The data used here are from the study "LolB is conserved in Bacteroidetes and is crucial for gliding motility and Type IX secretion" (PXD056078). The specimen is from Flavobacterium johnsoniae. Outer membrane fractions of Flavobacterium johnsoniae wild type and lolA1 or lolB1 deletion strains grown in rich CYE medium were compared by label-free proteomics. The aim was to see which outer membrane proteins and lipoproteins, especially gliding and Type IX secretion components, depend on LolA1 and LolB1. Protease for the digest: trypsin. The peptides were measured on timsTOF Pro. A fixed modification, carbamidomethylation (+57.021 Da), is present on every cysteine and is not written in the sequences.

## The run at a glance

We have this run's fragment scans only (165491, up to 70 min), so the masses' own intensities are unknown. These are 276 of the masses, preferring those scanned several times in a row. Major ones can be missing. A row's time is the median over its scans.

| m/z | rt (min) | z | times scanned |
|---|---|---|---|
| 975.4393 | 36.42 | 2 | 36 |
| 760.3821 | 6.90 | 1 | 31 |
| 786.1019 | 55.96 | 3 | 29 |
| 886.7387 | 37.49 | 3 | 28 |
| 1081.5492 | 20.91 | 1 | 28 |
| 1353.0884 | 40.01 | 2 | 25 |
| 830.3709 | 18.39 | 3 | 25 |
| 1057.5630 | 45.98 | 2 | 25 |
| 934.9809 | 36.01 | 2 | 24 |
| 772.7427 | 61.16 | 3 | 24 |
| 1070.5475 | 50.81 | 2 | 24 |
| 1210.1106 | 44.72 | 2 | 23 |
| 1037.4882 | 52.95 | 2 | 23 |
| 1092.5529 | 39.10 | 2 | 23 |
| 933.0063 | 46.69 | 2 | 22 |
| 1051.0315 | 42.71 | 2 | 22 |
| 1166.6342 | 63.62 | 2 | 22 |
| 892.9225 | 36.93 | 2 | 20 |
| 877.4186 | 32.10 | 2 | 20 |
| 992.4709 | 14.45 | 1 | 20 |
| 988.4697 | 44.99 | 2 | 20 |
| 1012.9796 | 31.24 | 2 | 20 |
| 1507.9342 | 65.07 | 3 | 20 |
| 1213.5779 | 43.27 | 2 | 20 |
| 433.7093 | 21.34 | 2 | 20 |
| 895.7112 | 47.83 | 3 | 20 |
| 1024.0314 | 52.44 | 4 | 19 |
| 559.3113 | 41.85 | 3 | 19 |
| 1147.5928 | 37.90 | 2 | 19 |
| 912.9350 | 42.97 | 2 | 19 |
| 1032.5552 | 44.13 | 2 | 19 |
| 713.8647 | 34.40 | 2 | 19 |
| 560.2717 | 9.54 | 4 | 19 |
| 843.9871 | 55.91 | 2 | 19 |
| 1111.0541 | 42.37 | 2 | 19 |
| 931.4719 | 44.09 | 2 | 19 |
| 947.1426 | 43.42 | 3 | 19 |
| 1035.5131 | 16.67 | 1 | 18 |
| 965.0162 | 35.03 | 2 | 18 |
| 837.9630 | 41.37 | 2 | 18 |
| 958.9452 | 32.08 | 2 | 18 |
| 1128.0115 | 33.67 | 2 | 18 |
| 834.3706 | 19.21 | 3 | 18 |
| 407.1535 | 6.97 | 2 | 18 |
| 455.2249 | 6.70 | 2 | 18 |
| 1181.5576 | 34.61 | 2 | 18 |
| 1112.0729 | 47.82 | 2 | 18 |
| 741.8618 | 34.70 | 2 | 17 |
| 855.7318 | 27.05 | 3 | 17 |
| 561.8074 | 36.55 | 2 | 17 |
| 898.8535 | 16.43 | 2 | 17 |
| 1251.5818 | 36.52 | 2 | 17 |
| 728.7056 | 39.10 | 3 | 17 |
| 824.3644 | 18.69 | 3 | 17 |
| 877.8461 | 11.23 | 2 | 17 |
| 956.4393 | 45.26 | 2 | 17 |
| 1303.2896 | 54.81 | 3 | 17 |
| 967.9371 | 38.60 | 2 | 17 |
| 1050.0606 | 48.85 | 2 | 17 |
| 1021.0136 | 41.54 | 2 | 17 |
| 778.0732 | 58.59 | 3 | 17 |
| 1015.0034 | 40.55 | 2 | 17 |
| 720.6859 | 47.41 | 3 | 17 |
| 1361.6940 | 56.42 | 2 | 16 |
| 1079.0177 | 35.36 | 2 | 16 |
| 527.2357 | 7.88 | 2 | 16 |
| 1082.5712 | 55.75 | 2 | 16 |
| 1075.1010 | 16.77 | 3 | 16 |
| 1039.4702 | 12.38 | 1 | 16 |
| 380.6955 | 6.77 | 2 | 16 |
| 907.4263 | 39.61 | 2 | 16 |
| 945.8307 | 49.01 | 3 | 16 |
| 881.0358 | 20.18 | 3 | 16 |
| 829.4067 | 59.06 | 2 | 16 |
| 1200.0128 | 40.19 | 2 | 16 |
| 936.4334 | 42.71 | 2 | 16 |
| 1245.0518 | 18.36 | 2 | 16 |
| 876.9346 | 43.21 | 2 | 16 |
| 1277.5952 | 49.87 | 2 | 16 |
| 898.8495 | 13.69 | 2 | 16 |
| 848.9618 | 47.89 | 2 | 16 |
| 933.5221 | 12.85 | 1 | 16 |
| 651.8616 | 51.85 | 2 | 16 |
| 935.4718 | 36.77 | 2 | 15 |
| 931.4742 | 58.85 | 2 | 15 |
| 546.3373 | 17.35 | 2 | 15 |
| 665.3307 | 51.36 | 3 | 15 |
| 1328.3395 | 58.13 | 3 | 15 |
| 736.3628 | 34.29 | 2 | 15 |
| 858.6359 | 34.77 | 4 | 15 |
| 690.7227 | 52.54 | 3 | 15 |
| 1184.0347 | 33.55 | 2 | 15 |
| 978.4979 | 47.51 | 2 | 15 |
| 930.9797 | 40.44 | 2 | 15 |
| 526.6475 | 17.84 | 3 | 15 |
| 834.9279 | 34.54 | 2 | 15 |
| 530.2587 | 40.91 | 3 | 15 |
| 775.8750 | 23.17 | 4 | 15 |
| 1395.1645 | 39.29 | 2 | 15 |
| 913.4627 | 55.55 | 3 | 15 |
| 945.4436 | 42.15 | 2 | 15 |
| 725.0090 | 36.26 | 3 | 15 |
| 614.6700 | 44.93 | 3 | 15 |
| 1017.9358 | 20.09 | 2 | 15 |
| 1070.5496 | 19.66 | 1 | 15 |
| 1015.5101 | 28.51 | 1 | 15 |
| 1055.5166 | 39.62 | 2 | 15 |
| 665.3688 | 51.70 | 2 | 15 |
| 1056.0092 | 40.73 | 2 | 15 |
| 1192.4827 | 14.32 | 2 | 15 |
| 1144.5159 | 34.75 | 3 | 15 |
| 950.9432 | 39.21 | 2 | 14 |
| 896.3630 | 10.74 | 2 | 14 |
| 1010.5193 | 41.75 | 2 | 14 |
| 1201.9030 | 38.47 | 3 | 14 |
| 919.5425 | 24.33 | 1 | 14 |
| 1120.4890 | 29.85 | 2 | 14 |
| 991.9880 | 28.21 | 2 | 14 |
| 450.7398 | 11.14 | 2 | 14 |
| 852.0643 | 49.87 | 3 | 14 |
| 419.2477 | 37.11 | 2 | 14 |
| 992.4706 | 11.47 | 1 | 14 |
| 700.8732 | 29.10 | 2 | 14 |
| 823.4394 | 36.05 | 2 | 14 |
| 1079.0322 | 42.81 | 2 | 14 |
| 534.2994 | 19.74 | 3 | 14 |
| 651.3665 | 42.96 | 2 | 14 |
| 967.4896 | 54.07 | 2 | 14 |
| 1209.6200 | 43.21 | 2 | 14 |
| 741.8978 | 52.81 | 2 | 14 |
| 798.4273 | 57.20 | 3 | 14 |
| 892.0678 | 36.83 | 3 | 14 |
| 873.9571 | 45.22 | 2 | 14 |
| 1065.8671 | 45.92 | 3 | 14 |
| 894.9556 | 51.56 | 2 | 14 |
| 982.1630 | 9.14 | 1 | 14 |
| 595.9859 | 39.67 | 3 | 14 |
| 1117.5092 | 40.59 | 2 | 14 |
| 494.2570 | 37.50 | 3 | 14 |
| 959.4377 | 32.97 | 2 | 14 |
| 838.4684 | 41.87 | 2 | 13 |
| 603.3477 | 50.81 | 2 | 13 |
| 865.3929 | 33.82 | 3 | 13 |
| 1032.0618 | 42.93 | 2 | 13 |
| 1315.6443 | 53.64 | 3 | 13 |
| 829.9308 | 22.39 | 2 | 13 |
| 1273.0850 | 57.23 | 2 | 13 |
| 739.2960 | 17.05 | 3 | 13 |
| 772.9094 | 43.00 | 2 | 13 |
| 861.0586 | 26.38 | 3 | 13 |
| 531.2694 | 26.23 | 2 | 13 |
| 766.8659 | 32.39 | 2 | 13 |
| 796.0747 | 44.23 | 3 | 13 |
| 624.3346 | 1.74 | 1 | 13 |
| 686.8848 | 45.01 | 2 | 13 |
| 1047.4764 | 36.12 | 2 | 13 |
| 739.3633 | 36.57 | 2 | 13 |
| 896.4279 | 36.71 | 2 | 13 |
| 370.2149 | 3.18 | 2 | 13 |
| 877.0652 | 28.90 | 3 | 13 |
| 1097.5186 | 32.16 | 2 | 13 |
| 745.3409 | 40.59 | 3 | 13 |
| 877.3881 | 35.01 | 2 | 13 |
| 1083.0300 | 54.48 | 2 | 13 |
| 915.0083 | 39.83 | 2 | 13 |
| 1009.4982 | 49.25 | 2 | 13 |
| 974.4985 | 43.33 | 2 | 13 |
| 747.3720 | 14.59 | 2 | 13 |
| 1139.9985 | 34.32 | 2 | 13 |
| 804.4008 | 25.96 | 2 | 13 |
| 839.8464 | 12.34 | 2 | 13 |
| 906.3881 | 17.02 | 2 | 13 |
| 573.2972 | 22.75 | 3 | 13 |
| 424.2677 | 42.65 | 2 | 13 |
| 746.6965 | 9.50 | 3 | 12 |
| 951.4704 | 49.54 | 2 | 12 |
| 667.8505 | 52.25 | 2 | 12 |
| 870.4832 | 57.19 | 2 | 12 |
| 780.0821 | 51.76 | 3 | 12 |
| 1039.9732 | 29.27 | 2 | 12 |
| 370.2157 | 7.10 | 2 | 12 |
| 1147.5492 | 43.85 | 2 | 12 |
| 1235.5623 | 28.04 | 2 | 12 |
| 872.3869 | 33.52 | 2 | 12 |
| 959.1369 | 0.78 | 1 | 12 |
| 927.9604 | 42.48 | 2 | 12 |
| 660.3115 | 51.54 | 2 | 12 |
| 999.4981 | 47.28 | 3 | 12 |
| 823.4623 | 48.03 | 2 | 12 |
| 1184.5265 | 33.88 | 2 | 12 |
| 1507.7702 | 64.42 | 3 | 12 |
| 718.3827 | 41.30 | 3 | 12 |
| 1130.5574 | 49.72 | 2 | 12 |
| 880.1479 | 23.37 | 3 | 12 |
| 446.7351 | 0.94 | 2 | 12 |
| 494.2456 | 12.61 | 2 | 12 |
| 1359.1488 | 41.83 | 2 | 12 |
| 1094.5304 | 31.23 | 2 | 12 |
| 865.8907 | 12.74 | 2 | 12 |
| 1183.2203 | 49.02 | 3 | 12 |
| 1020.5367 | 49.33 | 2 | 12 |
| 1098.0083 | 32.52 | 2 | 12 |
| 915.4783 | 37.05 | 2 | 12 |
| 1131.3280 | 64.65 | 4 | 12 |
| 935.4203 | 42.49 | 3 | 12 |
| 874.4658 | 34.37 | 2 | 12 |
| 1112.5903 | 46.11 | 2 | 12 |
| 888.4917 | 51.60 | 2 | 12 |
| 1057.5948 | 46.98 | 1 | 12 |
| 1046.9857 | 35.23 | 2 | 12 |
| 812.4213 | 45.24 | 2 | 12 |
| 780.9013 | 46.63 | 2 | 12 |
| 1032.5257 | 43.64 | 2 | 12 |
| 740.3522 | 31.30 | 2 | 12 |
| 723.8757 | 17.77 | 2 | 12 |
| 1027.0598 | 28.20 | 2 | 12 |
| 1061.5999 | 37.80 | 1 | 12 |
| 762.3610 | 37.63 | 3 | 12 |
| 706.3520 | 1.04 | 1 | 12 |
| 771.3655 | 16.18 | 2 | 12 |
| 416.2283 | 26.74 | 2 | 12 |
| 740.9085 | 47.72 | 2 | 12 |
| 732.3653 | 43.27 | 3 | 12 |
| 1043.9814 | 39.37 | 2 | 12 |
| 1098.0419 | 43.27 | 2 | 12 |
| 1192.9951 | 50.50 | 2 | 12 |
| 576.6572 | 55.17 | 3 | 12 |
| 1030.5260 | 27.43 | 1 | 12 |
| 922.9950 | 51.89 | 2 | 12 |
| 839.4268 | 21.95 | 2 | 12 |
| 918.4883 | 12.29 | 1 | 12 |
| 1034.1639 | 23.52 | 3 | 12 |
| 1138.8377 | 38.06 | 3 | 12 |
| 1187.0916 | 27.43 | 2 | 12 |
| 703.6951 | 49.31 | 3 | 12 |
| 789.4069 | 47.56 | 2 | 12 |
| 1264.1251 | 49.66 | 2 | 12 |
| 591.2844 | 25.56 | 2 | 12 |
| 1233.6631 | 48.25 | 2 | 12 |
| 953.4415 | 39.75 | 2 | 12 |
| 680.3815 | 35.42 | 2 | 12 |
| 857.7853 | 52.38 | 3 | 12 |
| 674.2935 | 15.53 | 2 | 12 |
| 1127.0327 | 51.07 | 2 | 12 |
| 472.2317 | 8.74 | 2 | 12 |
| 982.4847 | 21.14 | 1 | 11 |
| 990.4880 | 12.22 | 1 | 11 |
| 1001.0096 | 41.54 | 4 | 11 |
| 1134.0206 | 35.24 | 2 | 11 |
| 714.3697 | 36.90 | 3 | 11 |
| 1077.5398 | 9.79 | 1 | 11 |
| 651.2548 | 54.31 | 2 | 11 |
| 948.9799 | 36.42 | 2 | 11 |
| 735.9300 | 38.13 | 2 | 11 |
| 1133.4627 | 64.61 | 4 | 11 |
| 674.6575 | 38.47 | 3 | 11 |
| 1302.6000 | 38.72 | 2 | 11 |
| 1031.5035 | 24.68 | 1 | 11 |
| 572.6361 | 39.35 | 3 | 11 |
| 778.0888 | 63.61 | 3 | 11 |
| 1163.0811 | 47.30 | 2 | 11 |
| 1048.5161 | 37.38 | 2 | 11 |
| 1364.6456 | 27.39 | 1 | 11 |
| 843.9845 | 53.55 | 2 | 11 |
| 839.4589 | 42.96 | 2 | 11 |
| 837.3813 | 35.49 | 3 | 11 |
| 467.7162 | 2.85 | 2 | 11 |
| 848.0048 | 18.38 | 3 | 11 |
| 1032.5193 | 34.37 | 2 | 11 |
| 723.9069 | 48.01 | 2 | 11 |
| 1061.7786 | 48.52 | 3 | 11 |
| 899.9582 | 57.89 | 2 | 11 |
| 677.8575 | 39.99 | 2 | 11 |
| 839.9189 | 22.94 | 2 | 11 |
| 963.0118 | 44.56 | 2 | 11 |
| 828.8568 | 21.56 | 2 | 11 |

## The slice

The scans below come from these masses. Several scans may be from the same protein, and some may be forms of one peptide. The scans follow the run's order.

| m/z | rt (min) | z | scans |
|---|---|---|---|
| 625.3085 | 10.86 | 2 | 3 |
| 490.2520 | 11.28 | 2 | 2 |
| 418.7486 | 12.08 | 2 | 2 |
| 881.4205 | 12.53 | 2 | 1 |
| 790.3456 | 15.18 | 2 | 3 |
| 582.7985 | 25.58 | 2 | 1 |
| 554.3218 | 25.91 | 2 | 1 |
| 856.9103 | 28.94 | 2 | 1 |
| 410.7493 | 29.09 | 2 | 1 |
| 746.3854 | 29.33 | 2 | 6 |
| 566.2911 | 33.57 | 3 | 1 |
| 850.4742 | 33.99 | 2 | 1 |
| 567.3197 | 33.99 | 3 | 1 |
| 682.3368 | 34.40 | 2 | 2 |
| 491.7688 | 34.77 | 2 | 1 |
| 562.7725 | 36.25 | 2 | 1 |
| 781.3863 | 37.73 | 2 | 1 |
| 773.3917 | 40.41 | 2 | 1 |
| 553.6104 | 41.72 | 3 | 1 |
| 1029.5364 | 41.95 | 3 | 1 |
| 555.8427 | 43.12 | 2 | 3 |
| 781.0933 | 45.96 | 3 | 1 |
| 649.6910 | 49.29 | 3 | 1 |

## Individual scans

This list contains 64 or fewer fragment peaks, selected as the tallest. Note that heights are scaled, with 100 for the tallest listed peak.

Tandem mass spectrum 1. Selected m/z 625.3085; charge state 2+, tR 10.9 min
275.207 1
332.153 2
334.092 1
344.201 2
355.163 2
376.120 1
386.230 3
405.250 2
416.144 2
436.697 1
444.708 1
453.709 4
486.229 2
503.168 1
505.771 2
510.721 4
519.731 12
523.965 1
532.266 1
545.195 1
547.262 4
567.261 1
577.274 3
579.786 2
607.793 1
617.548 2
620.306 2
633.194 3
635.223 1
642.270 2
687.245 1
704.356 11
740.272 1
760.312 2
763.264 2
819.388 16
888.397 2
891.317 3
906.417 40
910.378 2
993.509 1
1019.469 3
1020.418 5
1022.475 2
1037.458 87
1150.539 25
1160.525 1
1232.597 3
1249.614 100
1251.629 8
Identified fragments:
mz,ion
275.207,y2
344.201,b3
416.144,internal DGQD
444.708,y8-H2O++
453.709,y8++
510.721,y9-NH3++
567.261,y10-NH3++
704.356,y6
819.388,y7
888.397,y8-H2O
906.417,y8
1020.418,y9-NH3
1037.458,y9
1150.539,y10
1249.614,precursor
Sequences that fit:
1) VIMSDGQDEKK - very high
From: PhoH-like protein (SAMN05444388_12114, A0A1M7FNI2)

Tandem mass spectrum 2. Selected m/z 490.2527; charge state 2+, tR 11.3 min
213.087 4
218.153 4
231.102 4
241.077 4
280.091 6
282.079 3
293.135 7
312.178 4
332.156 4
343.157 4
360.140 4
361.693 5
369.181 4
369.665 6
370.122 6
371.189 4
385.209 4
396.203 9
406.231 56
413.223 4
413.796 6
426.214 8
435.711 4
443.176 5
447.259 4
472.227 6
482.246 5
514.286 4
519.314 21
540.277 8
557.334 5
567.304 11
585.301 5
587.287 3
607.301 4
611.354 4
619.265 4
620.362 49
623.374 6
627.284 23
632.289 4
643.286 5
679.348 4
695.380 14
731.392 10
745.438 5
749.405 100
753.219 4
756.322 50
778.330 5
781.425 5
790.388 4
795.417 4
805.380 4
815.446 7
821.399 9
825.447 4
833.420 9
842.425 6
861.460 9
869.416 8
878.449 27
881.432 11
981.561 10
Identified fragments:
mz,ion
213.087,b2-H2O
218.153,y2
360.140,b3
406.231,y4
443.176,b4-H2O
519.314,y5
620.362,y6
731.392,y7-H2O
749.405,y7
878.449,y8
Sequences that fit:
1) TEETISTAK - very high
From: MscS Mechanosensitive ion channel (Fjoh_2049, A5FI89)

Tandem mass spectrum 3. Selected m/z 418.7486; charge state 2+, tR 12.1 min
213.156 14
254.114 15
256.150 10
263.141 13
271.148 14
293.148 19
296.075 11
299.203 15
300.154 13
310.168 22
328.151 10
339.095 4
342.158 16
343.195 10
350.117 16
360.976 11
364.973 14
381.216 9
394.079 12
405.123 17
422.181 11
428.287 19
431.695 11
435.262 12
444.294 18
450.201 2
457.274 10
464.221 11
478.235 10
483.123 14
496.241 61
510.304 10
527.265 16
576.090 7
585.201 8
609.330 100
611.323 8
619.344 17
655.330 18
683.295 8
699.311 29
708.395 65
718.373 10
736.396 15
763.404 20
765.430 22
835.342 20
Identified fragments:
mz,ion
293.148,y2-NH3
300.154,internal IDA
381.216,y3
478.235,y4-H2O
496.241,y4
609.330,y5
708.395,y6
Sequences that fit:
1) KVIDAYK - high
From: PhoH-like protein (SAMN05444388_12114, A0A1M7FNI2)

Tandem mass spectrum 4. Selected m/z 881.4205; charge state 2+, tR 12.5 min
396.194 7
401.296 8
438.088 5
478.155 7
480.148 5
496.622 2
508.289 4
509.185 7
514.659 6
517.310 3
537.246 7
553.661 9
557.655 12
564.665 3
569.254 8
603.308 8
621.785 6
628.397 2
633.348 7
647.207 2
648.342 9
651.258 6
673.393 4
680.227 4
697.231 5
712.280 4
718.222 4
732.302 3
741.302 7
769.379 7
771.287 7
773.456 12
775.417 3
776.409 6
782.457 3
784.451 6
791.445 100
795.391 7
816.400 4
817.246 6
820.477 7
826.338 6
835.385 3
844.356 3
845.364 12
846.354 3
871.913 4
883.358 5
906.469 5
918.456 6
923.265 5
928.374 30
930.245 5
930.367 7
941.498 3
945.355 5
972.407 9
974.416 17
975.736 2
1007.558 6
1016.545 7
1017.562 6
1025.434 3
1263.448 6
Identified fragments: no ion series assigned
Sequences that fit: unidentified

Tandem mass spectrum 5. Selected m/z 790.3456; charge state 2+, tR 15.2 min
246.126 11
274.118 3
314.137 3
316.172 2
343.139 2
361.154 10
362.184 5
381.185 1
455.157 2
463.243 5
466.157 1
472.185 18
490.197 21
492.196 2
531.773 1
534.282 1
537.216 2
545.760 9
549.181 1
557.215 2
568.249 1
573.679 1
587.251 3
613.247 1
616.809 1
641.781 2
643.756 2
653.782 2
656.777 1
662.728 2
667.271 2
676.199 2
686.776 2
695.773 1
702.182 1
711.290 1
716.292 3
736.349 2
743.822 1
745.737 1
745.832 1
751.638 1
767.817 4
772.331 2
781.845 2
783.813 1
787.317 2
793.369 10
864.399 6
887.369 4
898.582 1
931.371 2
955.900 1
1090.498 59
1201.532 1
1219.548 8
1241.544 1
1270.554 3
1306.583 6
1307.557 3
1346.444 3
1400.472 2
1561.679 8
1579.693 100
Identified fragments: no ion series assigned
Sequences that fit: unassigned

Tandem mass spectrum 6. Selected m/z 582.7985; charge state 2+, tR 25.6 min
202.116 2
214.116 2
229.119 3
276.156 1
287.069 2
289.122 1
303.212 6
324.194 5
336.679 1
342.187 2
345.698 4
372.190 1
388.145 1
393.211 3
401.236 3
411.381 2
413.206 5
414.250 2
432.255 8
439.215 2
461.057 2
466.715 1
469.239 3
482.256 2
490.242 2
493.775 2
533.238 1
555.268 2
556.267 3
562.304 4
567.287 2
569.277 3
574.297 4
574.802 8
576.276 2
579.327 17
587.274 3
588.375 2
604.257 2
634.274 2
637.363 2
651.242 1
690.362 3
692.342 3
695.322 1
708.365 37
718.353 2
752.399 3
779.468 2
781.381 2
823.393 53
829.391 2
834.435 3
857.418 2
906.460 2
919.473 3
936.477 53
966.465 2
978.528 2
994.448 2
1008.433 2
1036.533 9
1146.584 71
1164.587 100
Identified fragments:
mz,ion
229.119,b2
303.212,y2
324.194,b3-H2O
414.250,y3-H2O
432.255,y3
439.215,b4-H2O
562.304,y4-NH3
579.327,y4
690.362,y5-H2O
708.365,y5
823.393,y6
936.477,y7
1164.587,precursor
Sequences that fit:
1) EVLDEFEKR - very high
From: PhoH-like protein (SAMN05444388_12114, A0A1M7FNI2)

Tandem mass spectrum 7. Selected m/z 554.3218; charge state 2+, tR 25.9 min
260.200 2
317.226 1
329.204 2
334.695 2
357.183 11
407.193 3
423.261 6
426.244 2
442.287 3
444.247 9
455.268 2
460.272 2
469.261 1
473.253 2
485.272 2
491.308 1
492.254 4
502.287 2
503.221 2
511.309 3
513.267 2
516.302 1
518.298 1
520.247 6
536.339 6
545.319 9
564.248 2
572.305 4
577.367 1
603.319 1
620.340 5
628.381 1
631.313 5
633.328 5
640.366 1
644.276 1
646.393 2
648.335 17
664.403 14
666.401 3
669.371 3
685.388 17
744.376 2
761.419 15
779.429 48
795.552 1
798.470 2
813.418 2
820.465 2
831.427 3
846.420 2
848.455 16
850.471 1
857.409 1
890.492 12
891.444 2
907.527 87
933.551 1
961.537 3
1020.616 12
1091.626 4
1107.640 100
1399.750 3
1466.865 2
Identified fragments:
mz,ion
260.200,y2
423.261,y3
444.247,b4
485.272,internal LKDQ
518.298,internal QLYI
536.339,y4
545.319,precursor-H2O++
572.305,b5
664.403,y5
685.388,b6
761.419,y6-H2O
779.429,y6
831.427,b7-NH3
848.455,b7
890.492,y7-NH3
907.527,y7
961.537,b8
1020.616,y8
1107.640,precursor
Sequences that fit:
1) SLKDQLYIK - very high
From: MscS Mechanosensitive ion channel (Fjoh_2049, A5FI89)

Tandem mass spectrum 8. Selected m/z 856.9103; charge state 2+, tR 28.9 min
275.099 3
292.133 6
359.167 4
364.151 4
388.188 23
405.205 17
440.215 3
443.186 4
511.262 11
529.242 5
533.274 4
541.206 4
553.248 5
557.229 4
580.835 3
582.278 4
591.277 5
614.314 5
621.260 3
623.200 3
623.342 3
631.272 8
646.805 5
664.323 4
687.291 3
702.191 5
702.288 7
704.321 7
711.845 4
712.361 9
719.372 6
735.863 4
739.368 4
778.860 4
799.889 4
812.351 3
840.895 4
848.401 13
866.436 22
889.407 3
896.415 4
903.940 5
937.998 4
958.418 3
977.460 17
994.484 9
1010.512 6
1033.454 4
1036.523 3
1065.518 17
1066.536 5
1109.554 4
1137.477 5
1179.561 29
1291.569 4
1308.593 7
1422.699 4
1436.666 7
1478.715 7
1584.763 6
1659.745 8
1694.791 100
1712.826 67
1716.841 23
Identified fragments:
mz,ion
275.099,b2-NH3
292.133,b2
364.151,internal YEA
388.188,b3-NH3
533.274,y9++
623.342,y5
631.272,b5-NH3
848.401,precursor-NH3++
866.436,y7
958.418,b8-NH3
977.460,y8-NH3
994.484,y8
1065.518,y9
1179.561,y10
1291.569,y11-NH3
1308.593,y11
1584.763,y13
1712.826,precursor
Sequences that fit:
1) QYLENAQQDIYEAK - very high
From: Diamine N-acetyltransferase (SAMN05444388_102656, A0A1M6WH78)

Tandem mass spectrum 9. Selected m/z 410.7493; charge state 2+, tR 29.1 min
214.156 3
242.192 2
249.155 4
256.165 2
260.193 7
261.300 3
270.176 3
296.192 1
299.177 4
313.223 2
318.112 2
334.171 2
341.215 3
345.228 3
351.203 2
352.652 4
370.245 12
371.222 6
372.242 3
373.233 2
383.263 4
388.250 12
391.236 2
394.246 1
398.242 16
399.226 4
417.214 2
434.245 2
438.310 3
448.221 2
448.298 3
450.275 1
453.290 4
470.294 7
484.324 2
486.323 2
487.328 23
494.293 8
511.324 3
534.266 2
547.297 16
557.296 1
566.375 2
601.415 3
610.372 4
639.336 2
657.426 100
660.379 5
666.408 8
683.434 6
Identified fragments:
mz,ion
260.193,y2
270.176,internal GLV
334.171,b3
341.215,internal LVQ
371.222,y3-NH3
388.250,y3
470.294,y4-NH3
657.426,y6
Sequences that fit:
1) YGLVQIK - high
From: MscS Mechanosensitive ion channel (Fjoh_2049, A5FI89)

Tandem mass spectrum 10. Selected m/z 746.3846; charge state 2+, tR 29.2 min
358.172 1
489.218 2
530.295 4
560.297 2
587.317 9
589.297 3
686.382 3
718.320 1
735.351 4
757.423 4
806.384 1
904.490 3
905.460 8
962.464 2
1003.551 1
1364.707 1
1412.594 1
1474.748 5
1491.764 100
Identified fragments:
mz,ion
358.172,b3
489.218,b4
530.295,y6
587.317,y7
686.382,y8
718.320,b6-NH3
735.351,b6
757.423,y9
806.384,b7
904.490,y10
905.460,b8
962.464,b9
1003.551,y11
1491.764,precursor
Sequences that fit:
1) KNDMVFAVGPAGTGK - very high
From: PhoH-like protein (SAMN05444388_12114, A0A1M7FNI2)

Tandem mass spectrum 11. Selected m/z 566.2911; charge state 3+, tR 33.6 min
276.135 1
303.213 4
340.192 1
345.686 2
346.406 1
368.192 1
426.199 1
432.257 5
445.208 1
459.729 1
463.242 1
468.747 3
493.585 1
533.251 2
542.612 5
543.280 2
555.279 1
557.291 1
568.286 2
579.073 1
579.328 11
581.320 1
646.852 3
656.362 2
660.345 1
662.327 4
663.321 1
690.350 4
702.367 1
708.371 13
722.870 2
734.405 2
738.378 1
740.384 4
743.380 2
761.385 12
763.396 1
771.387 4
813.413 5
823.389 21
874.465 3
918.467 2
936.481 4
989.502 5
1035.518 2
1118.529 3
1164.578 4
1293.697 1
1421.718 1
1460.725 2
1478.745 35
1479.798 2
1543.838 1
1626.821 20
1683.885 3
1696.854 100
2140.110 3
Compared with scan 6, this peptide measures about 532.27 Da heavier. The peaks in common include scan 6's y2, y3, y4, y5, y6 and y7. Shifted by that mass: scan 6's b2 to 761.385 (b7 here).
Identified fragments:
mz,ion
276.135,b3
303.213,y2
345.686,y5-H2O++
432.257,y3
459.729,y7-H2O++
468.747,y7++
493.585,y12+++
542.612,y13+++
579.328,y4
646.852,y10++
662.327,b6
690.350,y5-H2O
702.367,y11-H2O++
708.371,y5
743.380,b7-H2O
761.385,b7
813.413,y13++
823.389,y6
874.465,b8
918.467,y7-H2O
936.481,y7
989.502,b9
1118.529,b10
1164.578,y9
1421.718,y11
1460.725,y12-H2O
1478.745,y12
1696.854,precursor
Sequences that fit:
1) AFGEKEVLDEFEKR - very high
From: PhoH-like protein (SAMN05444388_12114, A0A1M7FNI2)

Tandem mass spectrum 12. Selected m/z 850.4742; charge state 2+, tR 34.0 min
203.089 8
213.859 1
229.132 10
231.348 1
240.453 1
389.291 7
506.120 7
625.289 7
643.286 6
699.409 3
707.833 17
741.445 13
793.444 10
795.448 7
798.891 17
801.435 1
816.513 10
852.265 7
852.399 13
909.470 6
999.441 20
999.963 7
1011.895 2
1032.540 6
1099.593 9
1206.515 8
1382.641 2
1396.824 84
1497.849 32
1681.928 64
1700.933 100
Identified fragments:
mz,ion
643.286,b6
816.513,y7
1396.824,y12
1497.849,y13
Sequences that fit:
1) AMTPNQQLLVDTIKK - high
From: PhoH-like protein (SAMN05444388_12114, A0A1M7FNI2)

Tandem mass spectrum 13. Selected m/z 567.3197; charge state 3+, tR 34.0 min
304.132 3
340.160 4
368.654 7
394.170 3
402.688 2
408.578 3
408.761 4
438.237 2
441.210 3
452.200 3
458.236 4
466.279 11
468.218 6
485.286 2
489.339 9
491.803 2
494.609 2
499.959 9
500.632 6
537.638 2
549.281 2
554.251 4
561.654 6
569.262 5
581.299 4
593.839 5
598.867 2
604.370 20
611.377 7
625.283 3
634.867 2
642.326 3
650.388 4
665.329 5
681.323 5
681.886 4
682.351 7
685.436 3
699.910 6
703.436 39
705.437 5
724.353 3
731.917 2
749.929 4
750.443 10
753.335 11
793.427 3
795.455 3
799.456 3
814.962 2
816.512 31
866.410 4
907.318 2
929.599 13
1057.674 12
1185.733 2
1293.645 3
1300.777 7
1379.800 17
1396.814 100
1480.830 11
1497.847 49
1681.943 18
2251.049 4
The same neutral mass as scan 12, in a different charge state and at about the same time. Shared peaks include that scan's y7, y12 and y13.
Identified fragments:
mz,ion
304.132,b3
340.160,internal PNQ
408.761,y7++
441.210,internal TPNQ
466.279,y12+++
468.218,internal PNQQ
489.339,y4
499.959,y13+++
561.654,precursor-NH3+++
604.370,y5
625.283,b6-H2O
650.388,y11++
685.436,y6-H2O
703.436,y6
753.335,b7-H2O
814.962,y14++
816.512,y7
866.410,b8-H2O
929.599,y8
1057.674,y9
1185.733,y10
1379.800,y12-NH3
1396.814,y12
1480.830,y13-NH3
1497.847,y13
Sequences that fit:
1) AMTPNQQLLVDTIKK - very high
From: PhoH-like protein (SAMN05444388_12114, A0A1M7FNI2)

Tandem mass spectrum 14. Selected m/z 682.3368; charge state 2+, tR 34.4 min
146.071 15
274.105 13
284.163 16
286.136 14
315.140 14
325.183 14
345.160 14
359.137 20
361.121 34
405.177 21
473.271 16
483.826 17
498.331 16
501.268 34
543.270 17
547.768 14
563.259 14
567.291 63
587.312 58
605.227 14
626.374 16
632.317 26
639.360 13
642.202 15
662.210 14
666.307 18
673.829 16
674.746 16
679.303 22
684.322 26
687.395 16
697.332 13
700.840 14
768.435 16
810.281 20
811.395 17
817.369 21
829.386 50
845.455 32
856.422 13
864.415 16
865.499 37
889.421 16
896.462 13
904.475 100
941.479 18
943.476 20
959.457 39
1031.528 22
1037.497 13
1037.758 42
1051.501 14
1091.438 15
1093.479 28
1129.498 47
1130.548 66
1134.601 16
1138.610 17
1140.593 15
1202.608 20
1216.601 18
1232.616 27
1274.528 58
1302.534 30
Against scan 10, this peptide measures about 128.10 Da lighter. The peaks in common include scan 10's y7 and y10. Shifted by that mass: scan 10's b4 to 361.121 (b3 here).
Identified fragments:
mz,ion
361.121,b3
587.312,y7
673.829,precursor-NH3++
817.369,b8-NH3
904.475,y10
1134.601,y12
1232.616,y13-NH3
Sequences that fit:
1) NDMVFAVGPAGTGK - high
From: PhoH-like protein (SAMN05444388_12114, A0A1M7FNI2)

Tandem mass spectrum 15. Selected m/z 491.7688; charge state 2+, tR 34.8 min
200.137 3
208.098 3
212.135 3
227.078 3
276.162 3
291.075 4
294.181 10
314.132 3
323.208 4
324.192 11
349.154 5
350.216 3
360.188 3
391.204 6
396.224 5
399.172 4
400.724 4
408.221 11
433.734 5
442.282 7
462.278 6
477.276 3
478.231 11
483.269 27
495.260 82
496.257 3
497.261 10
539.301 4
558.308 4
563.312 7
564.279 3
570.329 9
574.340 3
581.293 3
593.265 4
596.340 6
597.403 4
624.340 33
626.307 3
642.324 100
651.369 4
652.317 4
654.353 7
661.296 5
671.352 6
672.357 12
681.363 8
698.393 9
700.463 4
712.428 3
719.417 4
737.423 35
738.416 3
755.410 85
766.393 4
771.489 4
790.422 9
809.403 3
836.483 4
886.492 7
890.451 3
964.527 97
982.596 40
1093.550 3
Identified fragments:
mz,ion
200.137,a2
294.181,y2
323.208,b3-H2O
324.192,b3-NH3
391.204,y3-NH3
408.221,y3
478.231,y4-NH3
495.260,y4
642.324,y5
671.352,b6-H2O
755.410,y6
Sequences that fit:
1) QVLFSNFK - very high
From: MscS Mechanosensitive ion channel (Fjoh_2049, A5FI89)

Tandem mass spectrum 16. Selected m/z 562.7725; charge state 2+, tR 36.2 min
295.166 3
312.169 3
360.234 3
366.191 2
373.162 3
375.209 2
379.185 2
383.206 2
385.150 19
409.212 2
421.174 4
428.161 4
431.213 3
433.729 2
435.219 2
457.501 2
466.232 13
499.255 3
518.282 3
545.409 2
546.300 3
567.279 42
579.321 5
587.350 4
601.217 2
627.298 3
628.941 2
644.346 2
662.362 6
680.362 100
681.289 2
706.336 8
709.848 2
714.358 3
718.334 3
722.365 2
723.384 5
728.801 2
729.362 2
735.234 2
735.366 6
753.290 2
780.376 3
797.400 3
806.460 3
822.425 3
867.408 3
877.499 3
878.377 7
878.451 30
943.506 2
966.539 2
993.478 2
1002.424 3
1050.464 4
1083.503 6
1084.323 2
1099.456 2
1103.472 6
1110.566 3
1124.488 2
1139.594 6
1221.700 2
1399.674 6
Identified fragments: no ion series assigned
Sequences that fit: no reliable match

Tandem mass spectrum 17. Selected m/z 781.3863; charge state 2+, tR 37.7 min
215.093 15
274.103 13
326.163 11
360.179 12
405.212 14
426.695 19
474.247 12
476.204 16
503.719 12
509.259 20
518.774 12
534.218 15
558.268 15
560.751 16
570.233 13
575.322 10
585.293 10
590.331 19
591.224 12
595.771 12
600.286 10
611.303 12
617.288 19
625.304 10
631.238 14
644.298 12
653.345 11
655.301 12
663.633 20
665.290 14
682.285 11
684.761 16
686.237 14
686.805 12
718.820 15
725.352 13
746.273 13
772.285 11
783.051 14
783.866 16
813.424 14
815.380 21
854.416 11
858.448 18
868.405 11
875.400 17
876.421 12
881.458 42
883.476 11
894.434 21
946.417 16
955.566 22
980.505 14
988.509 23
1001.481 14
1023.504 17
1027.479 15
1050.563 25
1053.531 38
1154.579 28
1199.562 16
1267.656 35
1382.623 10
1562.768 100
Identified fragments:
mz,ion
1053.531,y10
1154.579,y11
1267.656,y12
Sequences that fit:
1) FM[Oxidation]ITGDPGQVDLPR - low
From: PhoH-like protein (SAMN05444388_12114, A0A1M7FNI2), if the peptide is right

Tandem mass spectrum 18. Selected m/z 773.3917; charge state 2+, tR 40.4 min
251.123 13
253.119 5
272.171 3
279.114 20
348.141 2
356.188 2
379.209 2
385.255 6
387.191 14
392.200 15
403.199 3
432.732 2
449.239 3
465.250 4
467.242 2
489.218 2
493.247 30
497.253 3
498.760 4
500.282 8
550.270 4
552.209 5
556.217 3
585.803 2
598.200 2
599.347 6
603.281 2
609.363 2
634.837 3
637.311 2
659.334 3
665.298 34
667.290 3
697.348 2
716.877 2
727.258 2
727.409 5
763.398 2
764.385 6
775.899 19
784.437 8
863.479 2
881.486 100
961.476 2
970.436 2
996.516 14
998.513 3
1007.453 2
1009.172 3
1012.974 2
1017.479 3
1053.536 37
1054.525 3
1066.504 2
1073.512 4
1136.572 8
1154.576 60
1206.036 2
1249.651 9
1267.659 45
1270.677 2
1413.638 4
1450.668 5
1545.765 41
Identified fragments:
mz,ion
251.123,a2
272.171,y2
279.114,b2
385.255,y3
392.200,b3
403.199,internal MITG
432.732,y8-NH3++
465.250,a4
493.247,b4
498.760,y9++
500.282,y4
550.270,b5
599.347,y5
665.298,b6
727.409,y6
764.385,precursor-H2O++
784.437,y7
863.479,y8-H2O
881.486,y8
996.516,y9
1053.536,y10
1136.572,y11-H2O
1154.576,y11
1249.651,y12-H2O
1267.659,y12
1545.765,precursor
Sequences that fit:
1) FMITGDPGQVDLPR - very high
From: PhoH-like protein (SAMN05444388_12114, A0A1M7FNI2)

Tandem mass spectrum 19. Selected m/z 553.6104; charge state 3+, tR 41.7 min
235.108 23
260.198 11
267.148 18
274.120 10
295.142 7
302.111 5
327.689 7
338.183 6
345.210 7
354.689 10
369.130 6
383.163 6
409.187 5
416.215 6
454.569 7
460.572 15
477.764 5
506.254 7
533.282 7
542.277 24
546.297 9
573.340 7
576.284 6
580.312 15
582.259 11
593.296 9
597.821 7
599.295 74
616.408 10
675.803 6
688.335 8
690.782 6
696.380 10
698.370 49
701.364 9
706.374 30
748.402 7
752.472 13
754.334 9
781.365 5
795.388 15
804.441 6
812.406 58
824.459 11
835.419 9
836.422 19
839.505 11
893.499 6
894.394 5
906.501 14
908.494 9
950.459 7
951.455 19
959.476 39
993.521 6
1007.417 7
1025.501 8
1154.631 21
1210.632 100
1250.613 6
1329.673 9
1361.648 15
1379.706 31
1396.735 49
Identified fragments:
mz,ion
235.108,a2
260.198,y2
338.183,internal SHL
477.764,y8++
533.282,y9-NH3++
752.472,y6
839.505,y7
1210.632,y11
1379.706,y12-NH3
1396.735,y12
Sequences that fit:
1) DFWGAQDSHLEIIK - high
From: PhoH-like protein (SAMN05444388_12114, A0A1M7FNI2)

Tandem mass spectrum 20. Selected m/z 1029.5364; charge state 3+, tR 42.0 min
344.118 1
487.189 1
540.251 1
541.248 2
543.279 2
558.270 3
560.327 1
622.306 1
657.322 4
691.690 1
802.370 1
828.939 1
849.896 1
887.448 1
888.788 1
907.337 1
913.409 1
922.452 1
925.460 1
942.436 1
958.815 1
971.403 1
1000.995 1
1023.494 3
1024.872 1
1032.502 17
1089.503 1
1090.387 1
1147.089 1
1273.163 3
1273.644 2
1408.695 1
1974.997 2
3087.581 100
Identified fragments: no ion series assigned
Sequences that fit: no reliable match

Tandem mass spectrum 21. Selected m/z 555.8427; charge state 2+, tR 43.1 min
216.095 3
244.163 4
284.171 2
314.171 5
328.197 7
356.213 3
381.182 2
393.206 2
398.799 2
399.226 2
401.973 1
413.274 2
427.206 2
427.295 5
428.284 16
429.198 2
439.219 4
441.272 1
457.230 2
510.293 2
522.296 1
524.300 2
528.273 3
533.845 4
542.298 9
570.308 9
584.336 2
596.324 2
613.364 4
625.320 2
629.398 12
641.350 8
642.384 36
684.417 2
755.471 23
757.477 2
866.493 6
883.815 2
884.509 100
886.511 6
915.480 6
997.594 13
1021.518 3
Identified fragments:
mz,ion
244.163,y2
356.213,b3
399.226,internal VDIA
428.284,y4
441.272,internal LVDI
457.230,internal ELVD
642.384,y6
755.471,y7
866.493,y8-H2O
884.509,y8
997.594,y9
Sequences that fit:
1) IIELVDIAPK - very high
From: PhoH-like protein (SAMN05444388_12114, A0A1M7FNI2)

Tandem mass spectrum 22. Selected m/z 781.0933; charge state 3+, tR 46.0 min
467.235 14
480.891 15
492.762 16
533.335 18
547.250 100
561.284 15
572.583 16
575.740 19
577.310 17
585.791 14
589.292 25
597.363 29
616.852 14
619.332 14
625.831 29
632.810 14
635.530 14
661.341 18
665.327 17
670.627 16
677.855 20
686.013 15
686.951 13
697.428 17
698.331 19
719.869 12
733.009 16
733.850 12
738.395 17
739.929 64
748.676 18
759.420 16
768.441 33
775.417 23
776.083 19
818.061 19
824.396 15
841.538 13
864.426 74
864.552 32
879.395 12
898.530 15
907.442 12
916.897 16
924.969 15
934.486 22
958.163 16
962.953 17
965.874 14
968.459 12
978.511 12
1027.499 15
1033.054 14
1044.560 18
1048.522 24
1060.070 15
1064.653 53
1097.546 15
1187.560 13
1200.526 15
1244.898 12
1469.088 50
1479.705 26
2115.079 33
Identified fragments:
mz,ion
547.250,y5
616.852,b12-H2O++
759.420,b15-NH3++
775.417,precursor-NH3+++
824.396,y16++
864.426,y8
864.552,b8
1064.653,b10
2115.079,y20
Sequences that fit:
1) IILTRPAVEAGENLGFLPGDMK - high
From: PhoH-like protein (SAMN05444388_12114, A0A1M7FNI2)

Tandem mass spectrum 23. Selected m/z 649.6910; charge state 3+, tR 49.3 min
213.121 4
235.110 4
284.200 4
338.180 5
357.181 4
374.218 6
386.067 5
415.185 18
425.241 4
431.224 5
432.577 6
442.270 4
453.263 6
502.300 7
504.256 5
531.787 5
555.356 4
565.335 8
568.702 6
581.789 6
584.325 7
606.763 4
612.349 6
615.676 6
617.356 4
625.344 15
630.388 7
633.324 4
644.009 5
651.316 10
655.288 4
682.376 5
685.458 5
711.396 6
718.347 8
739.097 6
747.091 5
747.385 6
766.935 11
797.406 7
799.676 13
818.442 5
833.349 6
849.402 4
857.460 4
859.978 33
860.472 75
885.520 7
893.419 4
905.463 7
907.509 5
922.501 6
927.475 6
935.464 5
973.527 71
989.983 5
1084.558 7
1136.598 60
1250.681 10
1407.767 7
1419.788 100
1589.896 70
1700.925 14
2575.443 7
Identified fragments:
mz,ion
284.200,internal IGI
357.181,internal EGIG
415.185,b4
502.300,y4
625.344,y10++
630.388,y5
644.009,precursor-NH3+++
766.935,y13++
859.978,y15++
907.509,y16-H2O++
973.527,y8
1136.598,y9
1419.788,y12
1589.896,y14
1700.925,y15-H2O
Sequences that fit:
1) DIEGIGIIYLDDKDIVR - very high
From: PhoH-like protein (SAMN05444388_12114, A0A1M7FNI2)

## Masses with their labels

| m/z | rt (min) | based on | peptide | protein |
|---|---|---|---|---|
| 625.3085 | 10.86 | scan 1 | VIMSDGQDEKK | PhoH-like protein (A0A1M7FNI2) |
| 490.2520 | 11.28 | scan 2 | TEETISTAK | MscS Mechanosensitive ion channel (A5FI89) |
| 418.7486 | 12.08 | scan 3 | KVIDAYK | PhoH-like protein (A0A1M7FNI2) |
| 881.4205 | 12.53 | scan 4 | unknown | - |
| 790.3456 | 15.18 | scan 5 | unknown | - |
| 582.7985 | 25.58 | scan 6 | EVLDEFEKR | PhoH-like protein (A0A1M7FNI2) |
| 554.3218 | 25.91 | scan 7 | SLKDQLYIK | MscS Mechanosensitive ion channel (A5FI89) |
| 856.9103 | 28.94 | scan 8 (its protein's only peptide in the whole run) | QYLENAQQDIYEAK | Diamine N-acetyltransferase (A0A1M6WH78) (rests on one peptide) |
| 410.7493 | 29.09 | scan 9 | YGLVQIK | MscS Mechanosensitive ion channel (A5FI89) |
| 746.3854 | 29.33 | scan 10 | KNDMVFAVGPAGTGK | PhoH-like protein (A0A1M7FNI2) |
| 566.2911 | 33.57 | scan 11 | AFGEKEVLDEFEKR | PhoH-like protein (A0A1M7FNI2) |
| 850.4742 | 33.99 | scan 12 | AMTPNQQLLVDTIKK | PhoH-like protein (A0A1M7FNI2) |
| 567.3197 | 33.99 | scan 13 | AMTPNQQLLVDTIKK | PhoH-like protein (A0A1M7FNI2) |
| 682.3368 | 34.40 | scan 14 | NDMVFAVGPAGTGK | PhoH-like protein (A0A1M7FNI2) |
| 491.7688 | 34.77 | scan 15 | QVLFSNFK | MscS Mechanosensitive ion channel (A5FI89) |
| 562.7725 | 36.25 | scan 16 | unknown | - |
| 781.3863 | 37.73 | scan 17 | FM[Oxidation]ITGDPGQVDLPR (uncertain) | PhoH-like protein (A0A1M7FNI2), if the peptide is right |
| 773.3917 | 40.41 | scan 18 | FMITGDPGQVDLPR | PhoH-like protein (A0A1M7FNI2) |
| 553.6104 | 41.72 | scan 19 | DFWGAQDSHLEIIK | PhoH-like protein (A0A1M7FNI2) |
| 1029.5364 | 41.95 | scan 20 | unknown | - |
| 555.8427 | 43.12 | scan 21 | IIELVDIAPK | PhoH-like protein (A0A1M7FNI2) |
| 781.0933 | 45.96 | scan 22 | IILTRPAVEAGENLGFLPGDMK | PhoH-like protein (A0A1M7FNI2) |
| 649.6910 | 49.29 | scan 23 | DIEGIGIIYLDDKDIVR | PhoH-like protein (A0A1M7FNI2) |

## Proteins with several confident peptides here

- Scans 1, 3, 6, 10, 11, 12, 13, 14, 18, 19, 21, 22 and 23: 12 peptides of PhoH-like protein (SAMN05444388_12114, A0A1M7FNI2). These scans cover residues 5-28, 45-58, 80-90, 109-137, 157-178, 254-267, 282-298 and 304-310 of its 316 residues. Scan 17 may belong here too.
- Scans 2, 7, 9 and 15: 4 peptides of MscS Mechanosensitive ion channel (Fjoh_2049, A5FI89). These scans cover residues 394-409 and 759-775 of its 783 residues.